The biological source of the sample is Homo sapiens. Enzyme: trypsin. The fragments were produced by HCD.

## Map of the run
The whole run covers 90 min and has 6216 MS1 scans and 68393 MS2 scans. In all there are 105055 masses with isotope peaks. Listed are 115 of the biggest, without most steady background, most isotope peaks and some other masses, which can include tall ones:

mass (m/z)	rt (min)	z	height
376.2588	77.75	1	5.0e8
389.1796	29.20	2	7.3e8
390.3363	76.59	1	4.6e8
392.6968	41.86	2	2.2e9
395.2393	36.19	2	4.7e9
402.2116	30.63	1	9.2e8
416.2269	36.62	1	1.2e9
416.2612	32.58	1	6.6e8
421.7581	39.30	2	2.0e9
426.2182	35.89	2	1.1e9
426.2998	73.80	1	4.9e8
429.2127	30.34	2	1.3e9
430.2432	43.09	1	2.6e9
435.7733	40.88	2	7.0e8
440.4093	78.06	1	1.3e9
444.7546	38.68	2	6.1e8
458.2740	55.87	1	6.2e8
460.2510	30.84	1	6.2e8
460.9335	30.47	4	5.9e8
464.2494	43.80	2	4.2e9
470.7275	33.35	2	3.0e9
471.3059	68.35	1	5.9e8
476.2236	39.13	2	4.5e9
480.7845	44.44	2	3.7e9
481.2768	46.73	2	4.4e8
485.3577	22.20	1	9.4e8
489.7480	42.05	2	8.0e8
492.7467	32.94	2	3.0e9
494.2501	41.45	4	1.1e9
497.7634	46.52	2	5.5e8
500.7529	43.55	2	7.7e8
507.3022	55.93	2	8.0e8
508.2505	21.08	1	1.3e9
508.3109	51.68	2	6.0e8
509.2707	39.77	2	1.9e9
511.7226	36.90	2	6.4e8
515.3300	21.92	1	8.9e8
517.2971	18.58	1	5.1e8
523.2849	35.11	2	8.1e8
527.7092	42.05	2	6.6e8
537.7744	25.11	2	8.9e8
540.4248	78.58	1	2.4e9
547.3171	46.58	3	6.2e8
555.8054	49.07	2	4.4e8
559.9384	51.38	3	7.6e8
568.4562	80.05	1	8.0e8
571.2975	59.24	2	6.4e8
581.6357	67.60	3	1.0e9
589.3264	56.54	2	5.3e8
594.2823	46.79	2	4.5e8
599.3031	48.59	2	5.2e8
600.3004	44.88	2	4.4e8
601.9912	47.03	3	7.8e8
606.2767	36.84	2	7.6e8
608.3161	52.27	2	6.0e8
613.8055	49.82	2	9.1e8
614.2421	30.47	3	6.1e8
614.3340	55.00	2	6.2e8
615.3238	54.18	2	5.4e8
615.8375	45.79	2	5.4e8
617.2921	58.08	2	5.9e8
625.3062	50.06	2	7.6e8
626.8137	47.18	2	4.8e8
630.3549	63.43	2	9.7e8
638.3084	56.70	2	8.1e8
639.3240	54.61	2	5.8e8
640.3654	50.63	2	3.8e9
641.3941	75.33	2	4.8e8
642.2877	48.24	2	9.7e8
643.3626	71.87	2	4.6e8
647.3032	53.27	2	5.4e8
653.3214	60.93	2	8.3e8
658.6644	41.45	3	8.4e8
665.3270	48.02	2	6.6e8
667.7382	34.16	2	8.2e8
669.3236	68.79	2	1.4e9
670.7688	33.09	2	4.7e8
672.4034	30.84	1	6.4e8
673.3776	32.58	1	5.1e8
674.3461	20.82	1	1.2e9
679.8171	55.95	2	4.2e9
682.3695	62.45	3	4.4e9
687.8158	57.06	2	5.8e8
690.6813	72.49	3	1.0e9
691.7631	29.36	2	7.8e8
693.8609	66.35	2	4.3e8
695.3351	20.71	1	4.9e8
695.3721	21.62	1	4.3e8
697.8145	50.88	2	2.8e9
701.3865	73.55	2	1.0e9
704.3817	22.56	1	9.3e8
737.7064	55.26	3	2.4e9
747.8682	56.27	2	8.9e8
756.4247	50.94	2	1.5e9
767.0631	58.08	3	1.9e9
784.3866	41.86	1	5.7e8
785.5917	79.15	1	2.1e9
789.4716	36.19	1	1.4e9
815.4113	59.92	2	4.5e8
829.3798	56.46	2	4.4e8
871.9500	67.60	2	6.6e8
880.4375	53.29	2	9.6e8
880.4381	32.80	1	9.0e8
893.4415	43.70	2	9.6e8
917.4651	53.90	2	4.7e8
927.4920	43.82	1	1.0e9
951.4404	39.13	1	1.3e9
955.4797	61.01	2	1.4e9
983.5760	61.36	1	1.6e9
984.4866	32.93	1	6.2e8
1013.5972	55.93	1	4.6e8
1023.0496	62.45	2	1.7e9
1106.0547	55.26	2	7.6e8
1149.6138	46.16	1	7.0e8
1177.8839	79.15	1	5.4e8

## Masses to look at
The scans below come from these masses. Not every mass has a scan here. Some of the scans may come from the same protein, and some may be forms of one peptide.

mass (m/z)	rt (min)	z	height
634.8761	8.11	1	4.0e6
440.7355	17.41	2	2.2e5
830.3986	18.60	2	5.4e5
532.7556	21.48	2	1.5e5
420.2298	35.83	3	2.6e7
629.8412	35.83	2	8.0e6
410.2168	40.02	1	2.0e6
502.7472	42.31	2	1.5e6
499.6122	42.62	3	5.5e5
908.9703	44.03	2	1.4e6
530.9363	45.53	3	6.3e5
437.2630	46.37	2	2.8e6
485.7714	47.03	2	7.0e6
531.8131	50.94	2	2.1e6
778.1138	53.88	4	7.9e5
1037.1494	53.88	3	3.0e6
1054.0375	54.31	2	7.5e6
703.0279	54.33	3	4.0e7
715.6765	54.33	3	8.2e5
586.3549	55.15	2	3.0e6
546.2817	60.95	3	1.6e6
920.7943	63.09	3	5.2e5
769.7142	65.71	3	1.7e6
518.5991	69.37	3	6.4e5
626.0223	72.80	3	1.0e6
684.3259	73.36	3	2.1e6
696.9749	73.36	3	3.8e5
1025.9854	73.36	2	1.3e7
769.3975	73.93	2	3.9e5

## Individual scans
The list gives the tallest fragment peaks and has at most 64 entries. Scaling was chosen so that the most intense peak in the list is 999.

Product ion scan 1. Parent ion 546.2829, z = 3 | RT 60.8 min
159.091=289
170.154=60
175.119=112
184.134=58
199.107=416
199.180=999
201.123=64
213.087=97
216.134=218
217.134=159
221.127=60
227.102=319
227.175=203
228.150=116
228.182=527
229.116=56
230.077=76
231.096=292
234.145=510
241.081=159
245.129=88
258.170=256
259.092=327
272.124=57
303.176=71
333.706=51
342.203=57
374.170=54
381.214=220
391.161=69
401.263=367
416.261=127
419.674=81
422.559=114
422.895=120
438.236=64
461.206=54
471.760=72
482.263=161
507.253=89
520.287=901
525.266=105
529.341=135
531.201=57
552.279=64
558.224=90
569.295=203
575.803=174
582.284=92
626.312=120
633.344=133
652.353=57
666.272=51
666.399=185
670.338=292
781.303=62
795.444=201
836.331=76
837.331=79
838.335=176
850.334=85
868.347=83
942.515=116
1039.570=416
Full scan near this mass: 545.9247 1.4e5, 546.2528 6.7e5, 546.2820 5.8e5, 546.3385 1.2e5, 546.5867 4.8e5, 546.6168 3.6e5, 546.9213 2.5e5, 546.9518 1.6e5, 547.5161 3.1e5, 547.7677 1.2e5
Interpretation: EELPEPFEHLLQR (almost certain, 99%)
Source protein: Protachykinin-1 (TAC1, P20366)
Marked peaks: y1 at 175.119, a2 at 231.096, b2-H2O at 241.081, b2 at 259.092, y2 at 303.176, y5++ at 333.706, EPF internal at 374.170, y3 at 416.261, y10+++ at 422.559, y10+++ M+1 at 422.895, y7++ at 471.760, y8++ at 520.287, y4 at 529.341, y9-H2O++ at 575.803, y10++ at 633.344, y5 at 666.399, y6 at 795.444, y7 at 942.515, y8 at 1039.570

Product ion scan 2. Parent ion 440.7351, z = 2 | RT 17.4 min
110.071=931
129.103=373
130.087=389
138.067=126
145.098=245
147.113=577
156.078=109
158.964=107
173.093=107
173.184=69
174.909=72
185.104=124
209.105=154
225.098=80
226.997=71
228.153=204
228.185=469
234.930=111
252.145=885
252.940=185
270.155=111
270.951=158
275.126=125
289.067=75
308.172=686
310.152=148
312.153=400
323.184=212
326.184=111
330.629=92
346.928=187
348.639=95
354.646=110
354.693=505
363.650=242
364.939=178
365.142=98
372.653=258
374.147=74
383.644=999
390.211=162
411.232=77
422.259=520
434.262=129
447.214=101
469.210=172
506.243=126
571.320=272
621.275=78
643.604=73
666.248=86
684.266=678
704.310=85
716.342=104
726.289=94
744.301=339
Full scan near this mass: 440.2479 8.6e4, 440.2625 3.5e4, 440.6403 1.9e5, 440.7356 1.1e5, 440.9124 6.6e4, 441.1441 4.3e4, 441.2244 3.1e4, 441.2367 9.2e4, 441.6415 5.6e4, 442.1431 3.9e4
Interpretation: TAHHSSIK (almost certain, 99%)
Source protein: Cadherin-18 (CDH18, Q13634)
Marked peaks: Imm-H at 110.071, y1-H2O at 129.103, y1-NH3 at 130.087, a2 at 145.098, y1 at 147.113, b2 at 173.093, b3 at 310.152, y6++ at 354.693, y7++ at 390.211, y4 at 434.262, b4 at 447.214, y5 at 571.320, b6 at 621.275, b7-H2O at 716.342

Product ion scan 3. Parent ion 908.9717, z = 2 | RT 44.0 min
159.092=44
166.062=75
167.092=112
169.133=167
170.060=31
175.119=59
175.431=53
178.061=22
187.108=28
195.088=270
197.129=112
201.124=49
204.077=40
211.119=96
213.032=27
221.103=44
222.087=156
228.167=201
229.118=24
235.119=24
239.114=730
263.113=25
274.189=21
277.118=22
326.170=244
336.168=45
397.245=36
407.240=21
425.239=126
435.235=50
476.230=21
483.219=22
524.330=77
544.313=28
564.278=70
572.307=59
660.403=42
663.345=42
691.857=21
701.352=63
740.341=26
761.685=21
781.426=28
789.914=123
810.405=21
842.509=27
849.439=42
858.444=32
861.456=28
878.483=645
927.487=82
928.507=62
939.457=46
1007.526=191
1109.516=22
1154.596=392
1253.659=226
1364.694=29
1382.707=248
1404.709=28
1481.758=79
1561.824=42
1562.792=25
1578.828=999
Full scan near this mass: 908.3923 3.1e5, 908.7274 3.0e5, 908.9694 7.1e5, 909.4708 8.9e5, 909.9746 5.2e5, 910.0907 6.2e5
Interpretation: no confident match

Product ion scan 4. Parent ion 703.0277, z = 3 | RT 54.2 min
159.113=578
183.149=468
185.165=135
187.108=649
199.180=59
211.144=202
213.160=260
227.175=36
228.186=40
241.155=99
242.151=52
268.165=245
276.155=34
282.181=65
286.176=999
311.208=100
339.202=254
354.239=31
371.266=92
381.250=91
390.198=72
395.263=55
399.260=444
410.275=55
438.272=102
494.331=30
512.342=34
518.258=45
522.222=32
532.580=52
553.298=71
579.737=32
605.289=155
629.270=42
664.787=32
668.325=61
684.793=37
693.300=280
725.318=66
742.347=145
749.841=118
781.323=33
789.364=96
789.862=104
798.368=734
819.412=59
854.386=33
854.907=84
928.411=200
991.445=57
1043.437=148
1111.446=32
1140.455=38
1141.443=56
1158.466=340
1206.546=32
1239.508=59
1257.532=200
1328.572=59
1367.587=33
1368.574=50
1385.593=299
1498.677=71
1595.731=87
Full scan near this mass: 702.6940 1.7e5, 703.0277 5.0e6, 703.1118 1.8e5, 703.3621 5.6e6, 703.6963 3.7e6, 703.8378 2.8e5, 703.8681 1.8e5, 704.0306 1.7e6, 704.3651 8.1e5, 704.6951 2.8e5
Interpretation: SVVLIPLGAVDDGEHSQNEK (almost certain, 99%)
Source protein: Beta-Ala-His dipeptidase (CNDP1, Q96KN2)
Marked peaks: a2 at 159.113, IP-CO internal at 183.149, VL-CO internal at 185.165, b2 at 187.108, LI-CO internal at 199.180, IP internal at 211.144, VL internal at 213.160, LI internal at 227.175, LGA internal at 242.151, b3-H2O at 268.165, y2 at 276.155, b3 at 286.176, PLGA internal at 339.202, a4 at 371.266, b4-H2O at 381.250, y3 at 390.198, b4 at 399.260, PLGAV internal at 438.272, b5-H2O at 494.331, b5 at 512.342, y4 at 518.258, y9++ at 522.222, PLGAVD internal at 553.298, y10++ at 579.737, y5 at 605.289, y11++ at 629.270, y12++ at 664.787, y13-NH3++ at 684.793, y13++ at 693.300, y6-NH3 at 725.318, y6 at 742.347, y14++ at 749.841, y15-H2O++ at 789.364, y15-NH3++ at 789.862, y15++ at 798.368, y16++ at 854.907, y8 at 928.411, y9 at 1043.437, y10-H2O at 1140.455, y10-NH3 at 1141.443, y10 at 1158.466, y11 at 1257.532, y12 at 1328.572, y13-H2O at 1367.587, y13-NH3 at 1368.574, y13 at 1385.593, y14 at 1498.677, y15 at 1595.731

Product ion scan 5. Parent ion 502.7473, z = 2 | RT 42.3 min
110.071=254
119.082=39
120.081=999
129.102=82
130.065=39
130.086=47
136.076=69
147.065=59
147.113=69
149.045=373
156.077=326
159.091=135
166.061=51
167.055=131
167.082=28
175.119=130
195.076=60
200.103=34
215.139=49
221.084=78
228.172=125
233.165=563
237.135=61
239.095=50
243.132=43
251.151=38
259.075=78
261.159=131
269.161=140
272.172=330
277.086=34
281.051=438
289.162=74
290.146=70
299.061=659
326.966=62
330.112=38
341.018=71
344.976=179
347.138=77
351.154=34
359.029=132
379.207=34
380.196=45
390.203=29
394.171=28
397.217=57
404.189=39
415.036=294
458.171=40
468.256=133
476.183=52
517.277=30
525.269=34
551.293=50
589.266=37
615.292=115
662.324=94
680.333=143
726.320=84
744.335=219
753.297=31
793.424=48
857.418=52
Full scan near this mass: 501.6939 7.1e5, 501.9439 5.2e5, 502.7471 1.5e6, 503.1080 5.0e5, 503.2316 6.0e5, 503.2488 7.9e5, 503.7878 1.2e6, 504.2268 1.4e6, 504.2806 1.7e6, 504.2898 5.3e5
Interpretation: FLEM(ox)AQLH (almost certain, 99%)
Source protein: Beta-Ala-His dipeptidase (CNDP1, Q96KN2)
Marked peaks: Imm-H at 110.071, Imm-F at 120.081, y1 at 156.077, a2 at 233.165, y2-H2O at 251.151, b2 at 261.159, y2 at 269.161, M(ox)AQ internal at 347.138, y3-H2O at 379.207, y3-NH3 at 380.196, b3 at 390.203, y3 at 397.217, y4 at 468.256, EM(ox)AQ internal at 476.183, y5-CH4SO at 551.293, y5 at 615.292, y6-CH4SO at 680.333, y6-H2O at 726.320, y6 at 744.335, y7-CH4SO at 793.424, y7 at 857.418

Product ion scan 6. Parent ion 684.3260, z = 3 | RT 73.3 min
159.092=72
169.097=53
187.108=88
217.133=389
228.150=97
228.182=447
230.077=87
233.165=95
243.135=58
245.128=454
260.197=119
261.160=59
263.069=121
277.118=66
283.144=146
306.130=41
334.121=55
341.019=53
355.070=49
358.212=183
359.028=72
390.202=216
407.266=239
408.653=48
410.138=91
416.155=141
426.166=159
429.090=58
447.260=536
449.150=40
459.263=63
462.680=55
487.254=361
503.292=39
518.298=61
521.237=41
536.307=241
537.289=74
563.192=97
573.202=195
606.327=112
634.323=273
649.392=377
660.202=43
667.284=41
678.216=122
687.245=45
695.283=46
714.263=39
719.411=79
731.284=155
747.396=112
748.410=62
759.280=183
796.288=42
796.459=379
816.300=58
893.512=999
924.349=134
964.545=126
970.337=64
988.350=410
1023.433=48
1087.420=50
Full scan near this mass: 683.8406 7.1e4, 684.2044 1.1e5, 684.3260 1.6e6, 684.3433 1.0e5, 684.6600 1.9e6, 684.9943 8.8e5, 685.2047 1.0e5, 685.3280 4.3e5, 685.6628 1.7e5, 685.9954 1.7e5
Interpretation: YFDM(ox)WGGDVAPFIEFLK (almost certain, 99%)
Source protein: Protein FAM3C (FAM3C, Q92520)
Marked peaks: Imm-W at 159.092, AP internal at 169.097, PF-CO internal at 217.133, GGD internal at 230.077, FI-CO internal at 233.165, IE internal at 243.135, PF internal at 245.128, y2 at 260.197, FI internal at 261.160, DM(ox) internal at 263.069, EF internal at 277.118, a2 at 283.144, M(ox)W internal at 334.121, PFI internal at 358.212, FIE internal at 390.202, y3 at 407.266, FDM(ox) internal at 410.138, WGGD internal at 416.155, b3 at 426.166, y7++ at 447.260, DM(ox)W internal at 449.150, PFIE internal at 487.254, y4-H2O at 518.298, y4 at 536.307, b4 at 573.202, PFIEF internal at 634.323, y5 at 649.392, b5-CH4SO at 695.283, a5 at 731.284, b5 at 759.280, y6 at 796.459, b6 at 816.300, y7 at 893.512, b8-CH4SO at 924.349, y8 at 964.545, b8-H2O at 970.337, b8 at 988.350, b9 at 1087.420

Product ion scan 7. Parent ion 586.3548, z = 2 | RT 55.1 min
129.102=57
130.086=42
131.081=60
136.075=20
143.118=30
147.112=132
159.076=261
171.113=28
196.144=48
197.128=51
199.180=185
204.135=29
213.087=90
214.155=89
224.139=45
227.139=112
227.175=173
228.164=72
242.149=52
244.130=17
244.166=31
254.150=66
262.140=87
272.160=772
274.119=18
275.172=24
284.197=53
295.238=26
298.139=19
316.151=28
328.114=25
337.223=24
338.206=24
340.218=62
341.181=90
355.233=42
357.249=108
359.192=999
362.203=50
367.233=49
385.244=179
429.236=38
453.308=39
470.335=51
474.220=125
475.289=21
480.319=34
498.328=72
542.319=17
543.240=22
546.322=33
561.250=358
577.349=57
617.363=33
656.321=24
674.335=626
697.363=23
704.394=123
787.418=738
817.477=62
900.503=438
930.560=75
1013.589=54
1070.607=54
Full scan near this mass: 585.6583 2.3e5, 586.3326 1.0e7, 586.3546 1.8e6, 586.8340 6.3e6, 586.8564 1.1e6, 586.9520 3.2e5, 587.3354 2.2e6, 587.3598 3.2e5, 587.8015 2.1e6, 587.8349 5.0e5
Interpretation: QLLLSAALSAGK (highly likely, 90%)
Source protein: Chitinase-3-like protein 1 (CHI3L1, P36222)
Marked peaks: y1-H2O at 129.102, y1-NH3 at 130.086, y1 at 147.112, y2 at 204.135, a2 at 214.155, b2-H2O at 224.139, b2 at 242.149, y3 at 275.172, b3-H2O at 337.223, b3-NH3 at 338.206, b3 at 355.233, y4 at 362.203, y5 at 475.289, y6 at 546.322, precursor-H2O++ at 577.349, y7 at 617.363, y8 at 704.394, y9 at 817.477, y10 at 930.560

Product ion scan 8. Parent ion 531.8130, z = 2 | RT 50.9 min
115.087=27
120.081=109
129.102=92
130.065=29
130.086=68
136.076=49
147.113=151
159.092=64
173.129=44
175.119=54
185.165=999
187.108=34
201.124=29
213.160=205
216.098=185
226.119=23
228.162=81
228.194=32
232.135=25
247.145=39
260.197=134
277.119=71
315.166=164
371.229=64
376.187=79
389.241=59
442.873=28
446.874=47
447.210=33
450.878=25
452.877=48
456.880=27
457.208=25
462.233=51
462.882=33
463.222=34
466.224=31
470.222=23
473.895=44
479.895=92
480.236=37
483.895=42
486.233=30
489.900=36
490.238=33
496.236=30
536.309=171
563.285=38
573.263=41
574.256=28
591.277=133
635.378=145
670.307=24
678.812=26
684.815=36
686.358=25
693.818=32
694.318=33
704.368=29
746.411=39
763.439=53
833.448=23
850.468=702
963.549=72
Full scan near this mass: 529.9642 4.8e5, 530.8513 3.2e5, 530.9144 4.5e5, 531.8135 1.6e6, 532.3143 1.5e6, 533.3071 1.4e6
Interpretation: VISQVFEIK (almost certain, 99%)
Source protein: Protein FAM3C (FAM3C, Q92520)
Marked peaks: Imm-F at 120.081, y1-H2O at 129.102, y1-NH3 at 130.086, y1 at 147.113, IS-CO internal at 173.129, a2 at 185.165, IS internal at 201.124, b2 at 213.160, SQ internal at 216.098, VF internal at 247.145, y2 at 260.197, FE internal at 277.119, SQV internal at 315.166, y3-H2O at 371.229, VFE internal at 376.187, y3 at 389.241, SQVF internal at 462.233, y4 at 536.309, y5 at 635.378, y6-NH3 at 746.411, y6 at 763.439, y7-NH3 at 833.448, y7 at 850.468, y8 at 963.549

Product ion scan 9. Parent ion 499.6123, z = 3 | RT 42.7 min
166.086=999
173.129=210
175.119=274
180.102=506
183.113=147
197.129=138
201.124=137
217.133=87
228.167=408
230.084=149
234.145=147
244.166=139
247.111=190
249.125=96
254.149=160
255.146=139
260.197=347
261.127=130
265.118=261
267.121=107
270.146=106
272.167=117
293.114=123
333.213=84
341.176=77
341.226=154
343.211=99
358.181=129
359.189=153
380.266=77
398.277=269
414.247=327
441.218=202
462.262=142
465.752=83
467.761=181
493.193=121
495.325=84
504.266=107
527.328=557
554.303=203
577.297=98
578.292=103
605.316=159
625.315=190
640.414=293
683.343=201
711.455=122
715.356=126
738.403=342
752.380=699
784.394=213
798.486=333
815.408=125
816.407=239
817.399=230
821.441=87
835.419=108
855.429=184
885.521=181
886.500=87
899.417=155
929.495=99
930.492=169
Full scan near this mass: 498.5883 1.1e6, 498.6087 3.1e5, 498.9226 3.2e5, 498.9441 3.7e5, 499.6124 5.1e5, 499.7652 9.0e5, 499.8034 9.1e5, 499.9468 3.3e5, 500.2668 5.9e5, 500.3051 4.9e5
Interpretation: K(cam)LVPFATELHER (less likely, 35%); else (cam)-KLVPFATELHER (less likely, 5%)
The fragments leave the site open.
Source protein: Apolipoprotein A-IV (APOA4, P06727), if the peptide is right
Marked peaks under the best match: y1 at 175.119, b3-H2O at 380.266, b3 at 398.277, y3 at 441.218, b4 at 495.325, y4 at 554.303, y5 at 683.343, y6 at 784.394, y7 at 855.429

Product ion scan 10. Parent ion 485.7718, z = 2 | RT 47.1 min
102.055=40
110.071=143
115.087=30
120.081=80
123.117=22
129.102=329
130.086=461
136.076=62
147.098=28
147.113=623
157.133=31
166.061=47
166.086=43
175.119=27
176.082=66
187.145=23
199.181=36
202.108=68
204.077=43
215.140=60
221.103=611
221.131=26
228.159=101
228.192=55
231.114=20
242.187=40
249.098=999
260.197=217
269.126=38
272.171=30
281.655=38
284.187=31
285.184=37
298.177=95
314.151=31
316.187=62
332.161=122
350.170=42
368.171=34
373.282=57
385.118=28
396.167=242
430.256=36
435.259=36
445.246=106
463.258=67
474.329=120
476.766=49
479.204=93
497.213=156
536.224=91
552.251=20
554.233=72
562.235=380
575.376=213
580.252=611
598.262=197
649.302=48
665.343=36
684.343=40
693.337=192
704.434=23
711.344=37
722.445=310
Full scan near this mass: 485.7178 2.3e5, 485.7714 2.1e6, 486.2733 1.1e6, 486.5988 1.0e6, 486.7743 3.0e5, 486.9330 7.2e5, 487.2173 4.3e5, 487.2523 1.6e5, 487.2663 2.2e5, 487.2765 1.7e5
Interpretation: (pyro)-QHFTTLIK (almost certain, 99%)
Source protein: Chitinase-3-like protein 1 (CHI3L1, P36222)
Marked peaks: Imm-H at 110.071, Imm-F at 120.081, y1-H2O at 129.102, y1-NH3 at 130.086, y1 at 147.113, TL-CO internal at 187.145, TL internal at 215.140, a2 at 221.103, y2-H2O at 242.187, b2 at 249.098, y2 at 260.197, TTL-H2O internal at 298.177, TTL internal at 316.187, FTT-H2O internal at 332.161, FTT internal at 350.170, a3 at 368.171, y3 at 373.282, b3 at 396.167, y7++ at 430.256, FTTL internal at 463.258, y4 at 474.329, precursor-H2O++ at 476.766, b4-H2O at 479.204, b4 at 497.213, y5 at 575.376, b5-H2O at 580.252, b5 at 598.262, b6-H2O at 693.337, y6-H2O at 704.434, b6 at 711.344, y6 at 722.445

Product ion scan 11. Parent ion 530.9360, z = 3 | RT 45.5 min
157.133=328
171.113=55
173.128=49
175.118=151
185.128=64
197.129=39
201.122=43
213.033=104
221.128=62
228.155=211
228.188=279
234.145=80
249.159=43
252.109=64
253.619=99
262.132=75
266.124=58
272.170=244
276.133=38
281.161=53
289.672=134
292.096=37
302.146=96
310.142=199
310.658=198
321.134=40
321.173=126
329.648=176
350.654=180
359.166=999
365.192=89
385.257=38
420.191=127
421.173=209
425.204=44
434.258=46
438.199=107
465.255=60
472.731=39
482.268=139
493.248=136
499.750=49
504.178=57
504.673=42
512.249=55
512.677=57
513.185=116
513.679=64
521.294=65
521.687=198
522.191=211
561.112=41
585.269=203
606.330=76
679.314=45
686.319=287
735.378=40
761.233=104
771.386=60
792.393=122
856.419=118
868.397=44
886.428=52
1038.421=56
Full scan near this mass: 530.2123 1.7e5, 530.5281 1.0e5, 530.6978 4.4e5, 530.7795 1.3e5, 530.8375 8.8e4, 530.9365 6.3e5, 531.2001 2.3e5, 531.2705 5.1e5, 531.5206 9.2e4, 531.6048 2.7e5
Interpretation: LNHQLEGLTFQM(diox)K (highly likely, 90%)
Source protein: Apolipoprotein A-IV (APOA4, P06727)
Marked peaks: y2 at 310.142, b3 at 365.192, y3-H2O at 420.191, y3-NH3 at 421.173, y3 at 438.199, a4 at 465.255, b4 at 493.248, y4 at 585.269, b5 at 606.330, y5 at 686.319, b6 at 735.378, b7 at 792.393, y7 at 856.419

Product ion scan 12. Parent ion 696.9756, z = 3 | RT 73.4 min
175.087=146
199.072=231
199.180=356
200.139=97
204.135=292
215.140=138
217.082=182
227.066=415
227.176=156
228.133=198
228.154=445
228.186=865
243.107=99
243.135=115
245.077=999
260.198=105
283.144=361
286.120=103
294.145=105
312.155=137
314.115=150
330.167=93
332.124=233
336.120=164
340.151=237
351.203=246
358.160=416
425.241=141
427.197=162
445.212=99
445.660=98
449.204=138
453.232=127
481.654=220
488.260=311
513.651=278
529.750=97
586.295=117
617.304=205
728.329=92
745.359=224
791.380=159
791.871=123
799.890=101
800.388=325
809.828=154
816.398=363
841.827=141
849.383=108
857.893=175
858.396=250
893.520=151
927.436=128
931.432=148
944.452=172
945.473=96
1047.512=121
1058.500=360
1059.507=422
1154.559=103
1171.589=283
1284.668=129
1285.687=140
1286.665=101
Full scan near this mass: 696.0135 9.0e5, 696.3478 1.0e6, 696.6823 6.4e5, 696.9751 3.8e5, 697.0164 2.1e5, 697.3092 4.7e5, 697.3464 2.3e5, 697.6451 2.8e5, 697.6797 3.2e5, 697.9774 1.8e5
Interpretation: unknown

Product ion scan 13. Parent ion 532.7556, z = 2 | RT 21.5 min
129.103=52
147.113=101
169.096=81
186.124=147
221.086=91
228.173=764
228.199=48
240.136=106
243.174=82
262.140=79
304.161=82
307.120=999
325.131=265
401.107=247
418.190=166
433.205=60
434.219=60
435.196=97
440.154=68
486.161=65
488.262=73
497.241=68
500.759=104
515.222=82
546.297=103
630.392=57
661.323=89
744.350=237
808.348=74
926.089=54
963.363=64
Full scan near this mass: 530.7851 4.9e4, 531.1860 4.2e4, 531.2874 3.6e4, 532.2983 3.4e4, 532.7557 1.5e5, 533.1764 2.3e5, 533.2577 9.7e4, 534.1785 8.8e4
Interpretation: KGAM(ox)DELER (highly likely, 90%)
Source protein: Mothers against decapentaplegic homolog 9 (SMAD9, O15198)
Marked peaks: b2-NH3 at 169.096, b2 at 186.124, b3-NH3 at 240.136, y2 at 304.161, precursor-CH4SO++ at 500.759, y4 at 546.297, y5 at 661.323, y6-CH4SO at 744.350, y6 at 808.348

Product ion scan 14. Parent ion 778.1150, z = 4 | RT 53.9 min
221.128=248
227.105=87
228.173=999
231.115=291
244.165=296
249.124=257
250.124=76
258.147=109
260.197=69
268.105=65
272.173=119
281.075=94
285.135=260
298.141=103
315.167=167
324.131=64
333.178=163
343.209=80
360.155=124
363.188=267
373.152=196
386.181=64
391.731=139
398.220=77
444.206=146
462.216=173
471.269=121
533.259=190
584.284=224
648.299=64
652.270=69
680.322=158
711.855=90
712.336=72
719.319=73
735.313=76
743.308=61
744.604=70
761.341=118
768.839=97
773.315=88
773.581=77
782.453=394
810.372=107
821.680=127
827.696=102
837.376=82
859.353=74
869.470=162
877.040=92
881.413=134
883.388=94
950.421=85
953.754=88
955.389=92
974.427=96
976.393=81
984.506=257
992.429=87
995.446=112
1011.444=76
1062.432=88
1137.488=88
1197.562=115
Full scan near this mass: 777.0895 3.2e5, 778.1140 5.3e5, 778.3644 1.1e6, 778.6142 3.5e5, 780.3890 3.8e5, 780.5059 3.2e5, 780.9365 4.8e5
Interpretation: FHLGEPEASTQFM(ox)TQNYQDSPTLQAPR (highly likely, 90%)
Source protein: Phosphatidylethanolamine-binding protein 4 (PEBP4, Q96S96)
Marked peaks: y2 at 272.173, b2 at 285.135, PEA internal at 298.141, y3 at 343.209, y7++ at 391.731, b3 at 398.220, y4 at 471.269, b5 at 584.284, y7 at 782.453, b7 at 810.372, y8 at 869.470, b8 at 881.413, y9 at 984.506, b11 at 1197.562

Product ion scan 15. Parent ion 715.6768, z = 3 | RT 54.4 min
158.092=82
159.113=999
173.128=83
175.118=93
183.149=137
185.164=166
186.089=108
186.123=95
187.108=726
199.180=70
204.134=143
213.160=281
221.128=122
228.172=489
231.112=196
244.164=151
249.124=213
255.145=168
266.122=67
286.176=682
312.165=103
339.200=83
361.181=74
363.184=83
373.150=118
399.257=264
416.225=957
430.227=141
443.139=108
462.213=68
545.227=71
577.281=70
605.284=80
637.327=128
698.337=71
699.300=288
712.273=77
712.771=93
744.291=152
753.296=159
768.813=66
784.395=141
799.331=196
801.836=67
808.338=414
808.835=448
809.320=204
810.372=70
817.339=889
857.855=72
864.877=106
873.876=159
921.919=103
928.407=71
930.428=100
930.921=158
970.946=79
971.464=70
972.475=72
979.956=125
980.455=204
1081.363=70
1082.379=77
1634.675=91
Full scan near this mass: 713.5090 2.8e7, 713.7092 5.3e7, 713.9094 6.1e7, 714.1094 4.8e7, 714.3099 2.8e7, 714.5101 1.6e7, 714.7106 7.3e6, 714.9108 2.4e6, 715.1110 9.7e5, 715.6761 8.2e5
Interpretation: SVVLIPLGAVDDGEHSQNEK with a calcium ion in place of two protons (+37.947 Da) (unlocalised) (about even, 40%)
Source protein: Beta-Ala-His dipeptidase (CNDP1, Q96KN2), if the peptide is right
Marked peaks: a2 at 159.113, VL-CO internal at 185.164, b2 at 187.108, VL internal at 213.160, b3 at 286.176, PLGA internal at 339.200, b4 at 399.257, y5 at 605.284, y13++ at 712.273, y13++ M+1 at 712.771, y14++ at 768.813, y15-H2O++ at 808.338, y15-NH3++ at 808.835, y15++ at 817.339, y16-H2O++ at 864.877, y16++ at 873.876, y17-NH3++ at 921.919, y8 at 928.407, y17++ at 930.428, y17++ M+1 at 930.921, y18-H2O++ at 970.946, y18-NH3++ at 971.464, y18++ at 979.956, y18++ M+1 at 980.455

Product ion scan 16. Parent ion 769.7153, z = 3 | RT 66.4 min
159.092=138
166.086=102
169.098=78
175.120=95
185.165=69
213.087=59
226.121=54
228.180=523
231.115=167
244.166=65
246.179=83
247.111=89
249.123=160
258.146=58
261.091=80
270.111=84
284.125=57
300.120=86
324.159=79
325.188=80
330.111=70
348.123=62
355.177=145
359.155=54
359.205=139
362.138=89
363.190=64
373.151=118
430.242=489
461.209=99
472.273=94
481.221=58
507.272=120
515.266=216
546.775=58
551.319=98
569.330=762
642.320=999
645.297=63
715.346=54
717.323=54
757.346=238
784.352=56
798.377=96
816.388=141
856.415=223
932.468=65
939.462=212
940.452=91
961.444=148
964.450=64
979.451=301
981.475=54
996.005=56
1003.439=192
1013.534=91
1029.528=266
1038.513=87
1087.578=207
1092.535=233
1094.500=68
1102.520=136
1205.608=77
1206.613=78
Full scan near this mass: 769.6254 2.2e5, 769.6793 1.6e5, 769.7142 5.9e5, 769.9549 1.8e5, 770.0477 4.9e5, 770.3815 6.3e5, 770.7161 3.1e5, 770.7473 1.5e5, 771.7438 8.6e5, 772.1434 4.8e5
Interpretation: FPGAVDGATYILVM(ox)VDPDAPSR (almost certain, 99%)
Source protein: Phosphatidylethanolamine-binding protein 4 (PEBP4, Q96S96)
Marked peaks: y1 at 175.120, PGA internal at 226.121, PDA internal at 284.125, PGAV internal at 325.188, b4-H2O at 355.177, y3 at 359.205, M(ox)VD internal at 362.138, y4 at 430.242, VM(ox)VD internal at 461.209, y6 at 642.320, b8 at 715.346, y7 at 757.346, b9-H2O at 798.377, b9 at 816.388, y8 at 856.415, b10-H2O at 961.444, b10 at 979.451, y10-CH4SO at 1038.513, b11 at 1092.535, y10 at 1102.520, b12 at 1205.608, b12 M+1 at 1206.613

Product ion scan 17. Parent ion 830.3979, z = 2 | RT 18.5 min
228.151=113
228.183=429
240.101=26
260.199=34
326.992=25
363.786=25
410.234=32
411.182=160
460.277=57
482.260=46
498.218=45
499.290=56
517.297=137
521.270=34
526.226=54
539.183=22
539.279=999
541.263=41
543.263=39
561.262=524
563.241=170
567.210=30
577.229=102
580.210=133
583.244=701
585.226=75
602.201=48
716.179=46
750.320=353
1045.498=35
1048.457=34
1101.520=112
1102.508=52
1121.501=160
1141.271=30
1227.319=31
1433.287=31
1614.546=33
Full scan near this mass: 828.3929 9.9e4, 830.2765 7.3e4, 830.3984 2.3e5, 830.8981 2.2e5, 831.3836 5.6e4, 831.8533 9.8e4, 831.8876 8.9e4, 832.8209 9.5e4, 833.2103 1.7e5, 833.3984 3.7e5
Interpretation: no reliable match

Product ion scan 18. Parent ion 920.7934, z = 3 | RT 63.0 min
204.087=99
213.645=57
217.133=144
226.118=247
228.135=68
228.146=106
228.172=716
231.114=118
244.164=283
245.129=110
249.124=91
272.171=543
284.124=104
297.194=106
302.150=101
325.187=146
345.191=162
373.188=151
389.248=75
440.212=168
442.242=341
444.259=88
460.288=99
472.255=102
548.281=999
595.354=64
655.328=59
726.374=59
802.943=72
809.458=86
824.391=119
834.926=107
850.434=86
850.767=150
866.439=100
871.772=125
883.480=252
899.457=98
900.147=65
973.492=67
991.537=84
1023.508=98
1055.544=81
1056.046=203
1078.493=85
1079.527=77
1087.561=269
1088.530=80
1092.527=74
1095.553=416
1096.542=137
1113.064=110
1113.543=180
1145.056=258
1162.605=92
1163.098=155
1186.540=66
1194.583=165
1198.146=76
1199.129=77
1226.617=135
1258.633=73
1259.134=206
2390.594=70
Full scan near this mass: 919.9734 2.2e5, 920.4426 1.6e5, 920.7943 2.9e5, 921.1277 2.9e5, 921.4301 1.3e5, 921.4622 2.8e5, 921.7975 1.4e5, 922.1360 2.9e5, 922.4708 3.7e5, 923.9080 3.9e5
Compared with scan 16, the neutral mass is about 453.23 Da heavier. Shared peaks include scan 16's b11. Moved by the same mass: that scan's y4 to 883.480 (y8 here), y6 to 1095.553 (y10 here).
Interpretation: FPGAVDGATYILVM(ox)VDPDAPSRAEPR (highly likely, 90%)
Source protein: Phosphatidylethanolamine-binding protein 4 (PEBP4, Q96S96)
Marked peaks: a2 at 217.133, PGA internal at 226.118, GAV internal at 228.135, RA internal at 228.146, b2 at 245.129, y2 at 272.171, PDA internal at 284.124, b3 at 302.150, PGAV internal at 325.187, a4 at 345.191, b4 at 373.188, PGAVD internal at 440.212, y8++ at 442.242, a5 at 444.259, b5 at 472.255, y10++ at 548.281, y12++ at 655.328, y15++ at 834.926, y8-NH3 at 866.439, y25+++ at 871.772, y8 at 883.480, precursor-CH4SO+++ at 899.457, y18++ at 1023.508, y20-CH4SO++ at 1055.544, y20++ at 1087.561, b11 at 1092.527, y10 at 1095.553, b22++ at 1145.056, y22-CH4SO++ at 1162.605, y22-CH4SO++ M+1 at 1163.098, y22++ at 1194.583, y24++ at 1258.633, y24++ M+1 at 1259.134

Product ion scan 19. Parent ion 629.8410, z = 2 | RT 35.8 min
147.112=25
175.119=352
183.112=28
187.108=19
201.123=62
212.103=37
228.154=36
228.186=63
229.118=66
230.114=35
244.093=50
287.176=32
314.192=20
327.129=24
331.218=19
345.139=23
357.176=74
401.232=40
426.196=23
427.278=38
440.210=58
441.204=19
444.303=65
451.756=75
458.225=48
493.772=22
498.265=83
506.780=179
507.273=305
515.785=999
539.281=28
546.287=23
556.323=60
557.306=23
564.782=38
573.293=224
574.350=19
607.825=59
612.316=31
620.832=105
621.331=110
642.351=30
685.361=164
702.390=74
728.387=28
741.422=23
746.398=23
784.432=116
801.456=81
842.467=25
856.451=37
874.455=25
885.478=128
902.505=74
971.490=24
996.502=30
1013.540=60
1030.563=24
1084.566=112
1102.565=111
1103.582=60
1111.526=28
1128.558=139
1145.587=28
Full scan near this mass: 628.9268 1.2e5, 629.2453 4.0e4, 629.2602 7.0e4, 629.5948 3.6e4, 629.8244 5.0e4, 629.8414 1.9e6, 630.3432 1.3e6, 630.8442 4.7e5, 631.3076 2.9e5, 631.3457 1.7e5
Interpretation: IDQTVEELRR (almost certain, 99%)
Source protein: Apolipoprotein A-IV (APOA4, P06727)
Marked peaks: y1 at 175.119, a2 at 201.123, QT-H2O internal at 212.103, b2 at 229.118, QT internal at 230.114, DQ internal at 244.093, y2-NH3 at 314.192, DQT-H2O internal at 327.129, y2 at 331.218, DQT internal at 345.139, b3 at 357.176, y6++ at 401.232, y3-NH3 at 427.278, b4-H2O at 440.210, y3 at 444.303, y7++ at 451.756, b4 at 458.225, y8-H2O++ at 506.780, y8-NH3++ at 507.273, y8++ at 515.785, b5-H2O at 539.281, y4-NH3 at 556.323, y9-NH3++ at 564.782, y9++ at 573.293, precursor-H2O++ at 620.832, precursor-NH3++ at 621.331, y5-NH3 at 685.361, y5 at 702.390, y6-NH3 at 784.432, y6 at 801.456, y7-NH3 at 885.478, y7 at 902.505, y8-NH3 at 1013.540, y8 at 1030.563, b9 at 1084.566, y9-NH3 at 1128.558, y9 at 1145.587

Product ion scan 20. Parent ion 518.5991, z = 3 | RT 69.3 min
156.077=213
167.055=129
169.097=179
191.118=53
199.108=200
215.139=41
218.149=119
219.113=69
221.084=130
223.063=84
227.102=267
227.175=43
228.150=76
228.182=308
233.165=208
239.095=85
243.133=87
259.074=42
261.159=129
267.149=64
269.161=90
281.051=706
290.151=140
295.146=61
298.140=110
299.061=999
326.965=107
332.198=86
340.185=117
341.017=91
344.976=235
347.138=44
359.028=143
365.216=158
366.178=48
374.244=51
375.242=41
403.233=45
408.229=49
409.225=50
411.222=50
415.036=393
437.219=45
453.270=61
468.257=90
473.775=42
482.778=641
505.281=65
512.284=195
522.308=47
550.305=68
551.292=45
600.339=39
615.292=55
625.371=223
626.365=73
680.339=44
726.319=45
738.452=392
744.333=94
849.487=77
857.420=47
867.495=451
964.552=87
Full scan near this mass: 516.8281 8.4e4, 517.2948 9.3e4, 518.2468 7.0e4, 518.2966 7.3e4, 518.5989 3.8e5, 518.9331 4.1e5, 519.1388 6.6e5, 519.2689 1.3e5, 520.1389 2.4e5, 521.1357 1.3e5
Relative to scan 5, the neutral mass is about 549.30 Da heavier. Shared peaks include scan 5's y1, y2, y4, y5, y6 and y7.
Interpretation: LFAAFFLEM(ox)AQLH (highly likely, 90%)
Source protein: Beta-Ala-His dipeptidase (CNDP1, Q96KN2)
Marked peaks: y1 at 156.077, a2 at 233.165, b2 at 261.159, y2 at 269.161, b3 at 332.198, a4 at 375.242, b4 at 403.233, y4 at 468.257, a5 at 522.308, b5 at 550.305, y5-CH4SO at 551.292, y5 at 615.292, y6-CH4SO at 680.339, y6-H2O at 726.319, y6 at 744.333, y7 at 857.420

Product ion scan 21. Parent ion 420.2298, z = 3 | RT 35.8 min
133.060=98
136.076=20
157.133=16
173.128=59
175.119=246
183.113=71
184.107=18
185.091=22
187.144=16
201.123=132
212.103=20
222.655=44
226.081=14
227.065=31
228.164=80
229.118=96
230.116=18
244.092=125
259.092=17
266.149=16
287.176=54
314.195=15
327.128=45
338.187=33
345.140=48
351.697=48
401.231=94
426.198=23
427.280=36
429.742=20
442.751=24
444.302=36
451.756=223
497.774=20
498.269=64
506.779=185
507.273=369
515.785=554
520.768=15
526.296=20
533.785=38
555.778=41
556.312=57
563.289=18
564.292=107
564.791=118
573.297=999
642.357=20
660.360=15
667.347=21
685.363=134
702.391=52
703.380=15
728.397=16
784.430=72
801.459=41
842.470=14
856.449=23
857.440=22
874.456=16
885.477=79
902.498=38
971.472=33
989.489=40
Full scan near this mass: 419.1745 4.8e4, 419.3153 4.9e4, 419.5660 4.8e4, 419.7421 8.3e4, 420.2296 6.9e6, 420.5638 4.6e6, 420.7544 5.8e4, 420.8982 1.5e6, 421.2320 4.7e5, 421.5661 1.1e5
The same neutral mass as scan 19, in a different charge state and at about the same time. The peaks in common include that scan's y3, y5, y6, y6++, y7, y7++, y8++ and y9++.
Interpretation: IDQTVEELRR (almost certain, 99%)
Source protein: Apolipoprotein A-IV (APOA4, P06727)
Marked peaks: y1 at 175.119, a2 at 201.123, y3++ at 222.655, b2 at 229.118, DQ internal at 244.092, EE internal at 259.092, y4++ at 287.176, y2-NH3 at 314.195, DQT-H2O internal at 327.128, DQT internal at 345.140, y5++ at 351.697, y6++ at 401.231, y3-NH3 at 427.280, y7-H2O++ at 442.751, y3 at 444.302, y7++ at 451.756, y8-H2O++ at 506.779, y8-NH3++ at 507.273, y8++ at 515.785, y9-H2O++ at 564.292, y9-NH3++ at 564.791, y9++ at 573.297, y5-NH3 at 685.363, y5 at 702.391, y6-NH3 at 784.430, y6 at 801.459, y7-NH3 at 885.477, y7 at 902.498

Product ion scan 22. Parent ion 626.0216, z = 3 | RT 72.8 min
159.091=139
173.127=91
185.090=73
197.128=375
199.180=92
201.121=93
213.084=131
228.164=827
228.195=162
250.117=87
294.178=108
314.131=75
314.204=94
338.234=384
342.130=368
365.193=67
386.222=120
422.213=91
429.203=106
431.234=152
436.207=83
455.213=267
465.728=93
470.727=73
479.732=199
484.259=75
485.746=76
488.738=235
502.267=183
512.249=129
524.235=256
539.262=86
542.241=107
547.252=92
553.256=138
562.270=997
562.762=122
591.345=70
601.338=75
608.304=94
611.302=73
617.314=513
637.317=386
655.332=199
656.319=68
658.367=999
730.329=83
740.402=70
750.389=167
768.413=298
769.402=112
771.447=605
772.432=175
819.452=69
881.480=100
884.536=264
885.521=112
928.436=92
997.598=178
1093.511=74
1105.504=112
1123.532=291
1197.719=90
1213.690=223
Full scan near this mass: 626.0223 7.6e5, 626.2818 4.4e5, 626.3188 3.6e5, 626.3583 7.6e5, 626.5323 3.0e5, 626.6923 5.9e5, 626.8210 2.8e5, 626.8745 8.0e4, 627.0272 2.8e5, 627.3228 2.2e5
Interpretation: none found

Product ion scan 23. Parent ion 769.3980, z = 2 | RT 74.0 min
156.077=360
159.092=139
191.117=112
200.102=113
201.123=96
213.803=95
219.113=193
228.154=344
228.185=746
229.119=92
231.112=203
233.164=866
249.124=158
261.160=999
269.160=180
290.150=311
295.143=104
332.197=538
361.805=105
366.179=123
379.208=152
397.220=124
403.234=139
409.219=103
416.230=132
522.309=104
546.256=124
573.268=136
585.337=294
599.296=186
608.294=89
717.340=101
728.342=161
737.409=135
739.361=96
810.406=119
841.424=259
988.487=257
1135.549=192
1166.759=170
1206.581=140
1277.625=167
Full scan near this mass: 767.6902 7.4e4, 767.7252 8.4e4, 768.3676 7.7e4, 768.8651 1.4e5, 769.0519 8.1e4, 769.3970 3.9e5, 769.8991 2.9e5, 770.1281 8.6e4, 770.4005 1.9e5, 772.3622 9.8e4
Relative to scan 20, the neutral mass is about 15.99 Da lighter. Recurring here: that scan's b2, b3, b4, y1 and y2. Shifted by that mass: that scan's y5 to 599.296, y6 to 728.342, y7 to 841.424.
Interpretation: LFAAFFLEMAQLH (almost certain, 99%)
Source protein: Beta-Ala-His dipeptidase (CNDP1, Q96KN2)
Marked peaks: y1 at 156.077, FA-CO internal at 191.117, AQ internal at 200.102, FA internal at 219.113, a2 at 233.164, b2 at 261.160, y2 at 269.160, FAA internal at 290.150, FF internal at 295.143, b3 at 332.197, AFF internal at 366.179, y3-H2O at 379.208, y3 at 397.220, b4 at 403.234, y5 at 599.296, y6 at 728.342, y7 at 841.424, y8 at 988.487, y9 at 1135.549, y10 at 1206.581, y11 at 1277.625

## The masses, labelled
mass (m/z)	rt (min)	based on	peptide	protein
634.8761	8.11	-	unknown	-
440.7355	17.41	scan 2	TAHHSSIK	CDH18
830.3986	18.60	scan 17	unknown	-
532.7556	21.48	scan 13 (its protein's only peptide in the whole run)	KGAM(ox)DELER	SMAD9 (rests on one peptide)
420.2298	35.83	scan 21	IDQTVEELRR	APOA4
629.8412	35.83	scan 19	IDQTVEELRR	APOA4
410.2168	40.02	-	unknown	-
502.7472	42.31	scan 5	FLEM(ox)AQLH	CNDP1
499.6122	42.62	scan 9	K(cam)LVPFATELHER (only a guess)	APOA4, if the peptide is right
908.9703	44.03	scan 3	unknown	-
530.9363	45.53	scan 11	LNHQLEGLTFQM(diox)K	APOA4
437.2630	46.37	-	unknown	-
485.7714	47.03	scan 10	(pyro)-QHFTTLIK	CHI3L1
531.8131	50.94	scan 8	VISQVFEIK	FAM3C
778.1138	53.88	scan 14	FHLGEPEASTQFM(ox)TQNYQDSPTLQAPR	PEBP4
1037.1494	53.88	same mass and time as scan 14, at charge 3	FHLGEPEASTQFM(ox)TQNYQDSPTLQAPR	PEBP4
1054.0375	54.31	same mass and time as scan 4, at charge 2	SVVLIPLGAVDDGEHSQNEK	CNDP1
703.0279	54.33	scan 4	SVVLIPLGAVDDGEHSQNEK	CNDP1
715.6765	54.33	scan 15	SVVLIPLGAVDDGEHSQNEK plus a calcium ion in place of two protons (+37.947 Da), site not determined (only a guess)	CNDP1, if the peptide is right
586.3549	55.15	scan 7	QLLLSAALSAGK	CHI3L1
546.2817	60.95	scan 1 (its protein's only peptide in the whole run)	EELPEPFEHLLQR	TAC1 (rests on one peptide)
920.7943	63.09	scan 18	FPGAVDGATYILVM(ox)VDPDAPSRAEPR	PEBP4
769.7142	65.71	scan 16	FPGAVDGATYILVM(ox)VDPDAPSR	PEBP4
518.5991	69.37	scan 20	LFAAFFLEM(ox)AQLH	CNDP1
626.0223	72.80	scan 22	unknown	-
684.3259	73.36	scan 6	YFDM(ox)WGGDVAPFIEFLK	FAM3C
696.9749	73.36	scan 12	unknown	-
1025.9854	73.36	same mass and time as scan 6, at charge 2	YFDM(ox)WGGDVAPFIEFLK	FAM3C
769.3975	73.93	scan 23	LFAAFFLEMAQLH	CNDP1

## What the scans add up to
- Scans 4, 5, 20 and 23: 3 peptides of Beta-Ala-His dipeptidase (CNDP1, Q96KN2). These scans cover residues 464-483 and 495-507 of its 507 residues. Scan 15 may belong here too.
- Scans 6 and 8: 2 peptides of Protein FAM3C (FAM3C, Q92520). These scans cover residues 22-30 and 121-137 of its 227 residues.
- Scans 7 and 10: 2 peptides of Chitinase-3-like protein 1 (CHI3L1, P36222). These scans cover residues 148-155 and 171-182 of its 383 residues.
- Scans 11, 19 and 21: 2 peptides of Apolipoprotein A-IV (APOA4, P06727). These scans cover residues 212-221 and 234-246 of its 396 residues. Scan 9 may belong here too.
- Scans 14, 16 and 18: 3 peptides of Phosphatidylethanolamine-binding protein 4 (PEBP4, Q96S96). These scans cover residues 81-106 and 184-210 of its 227 residues.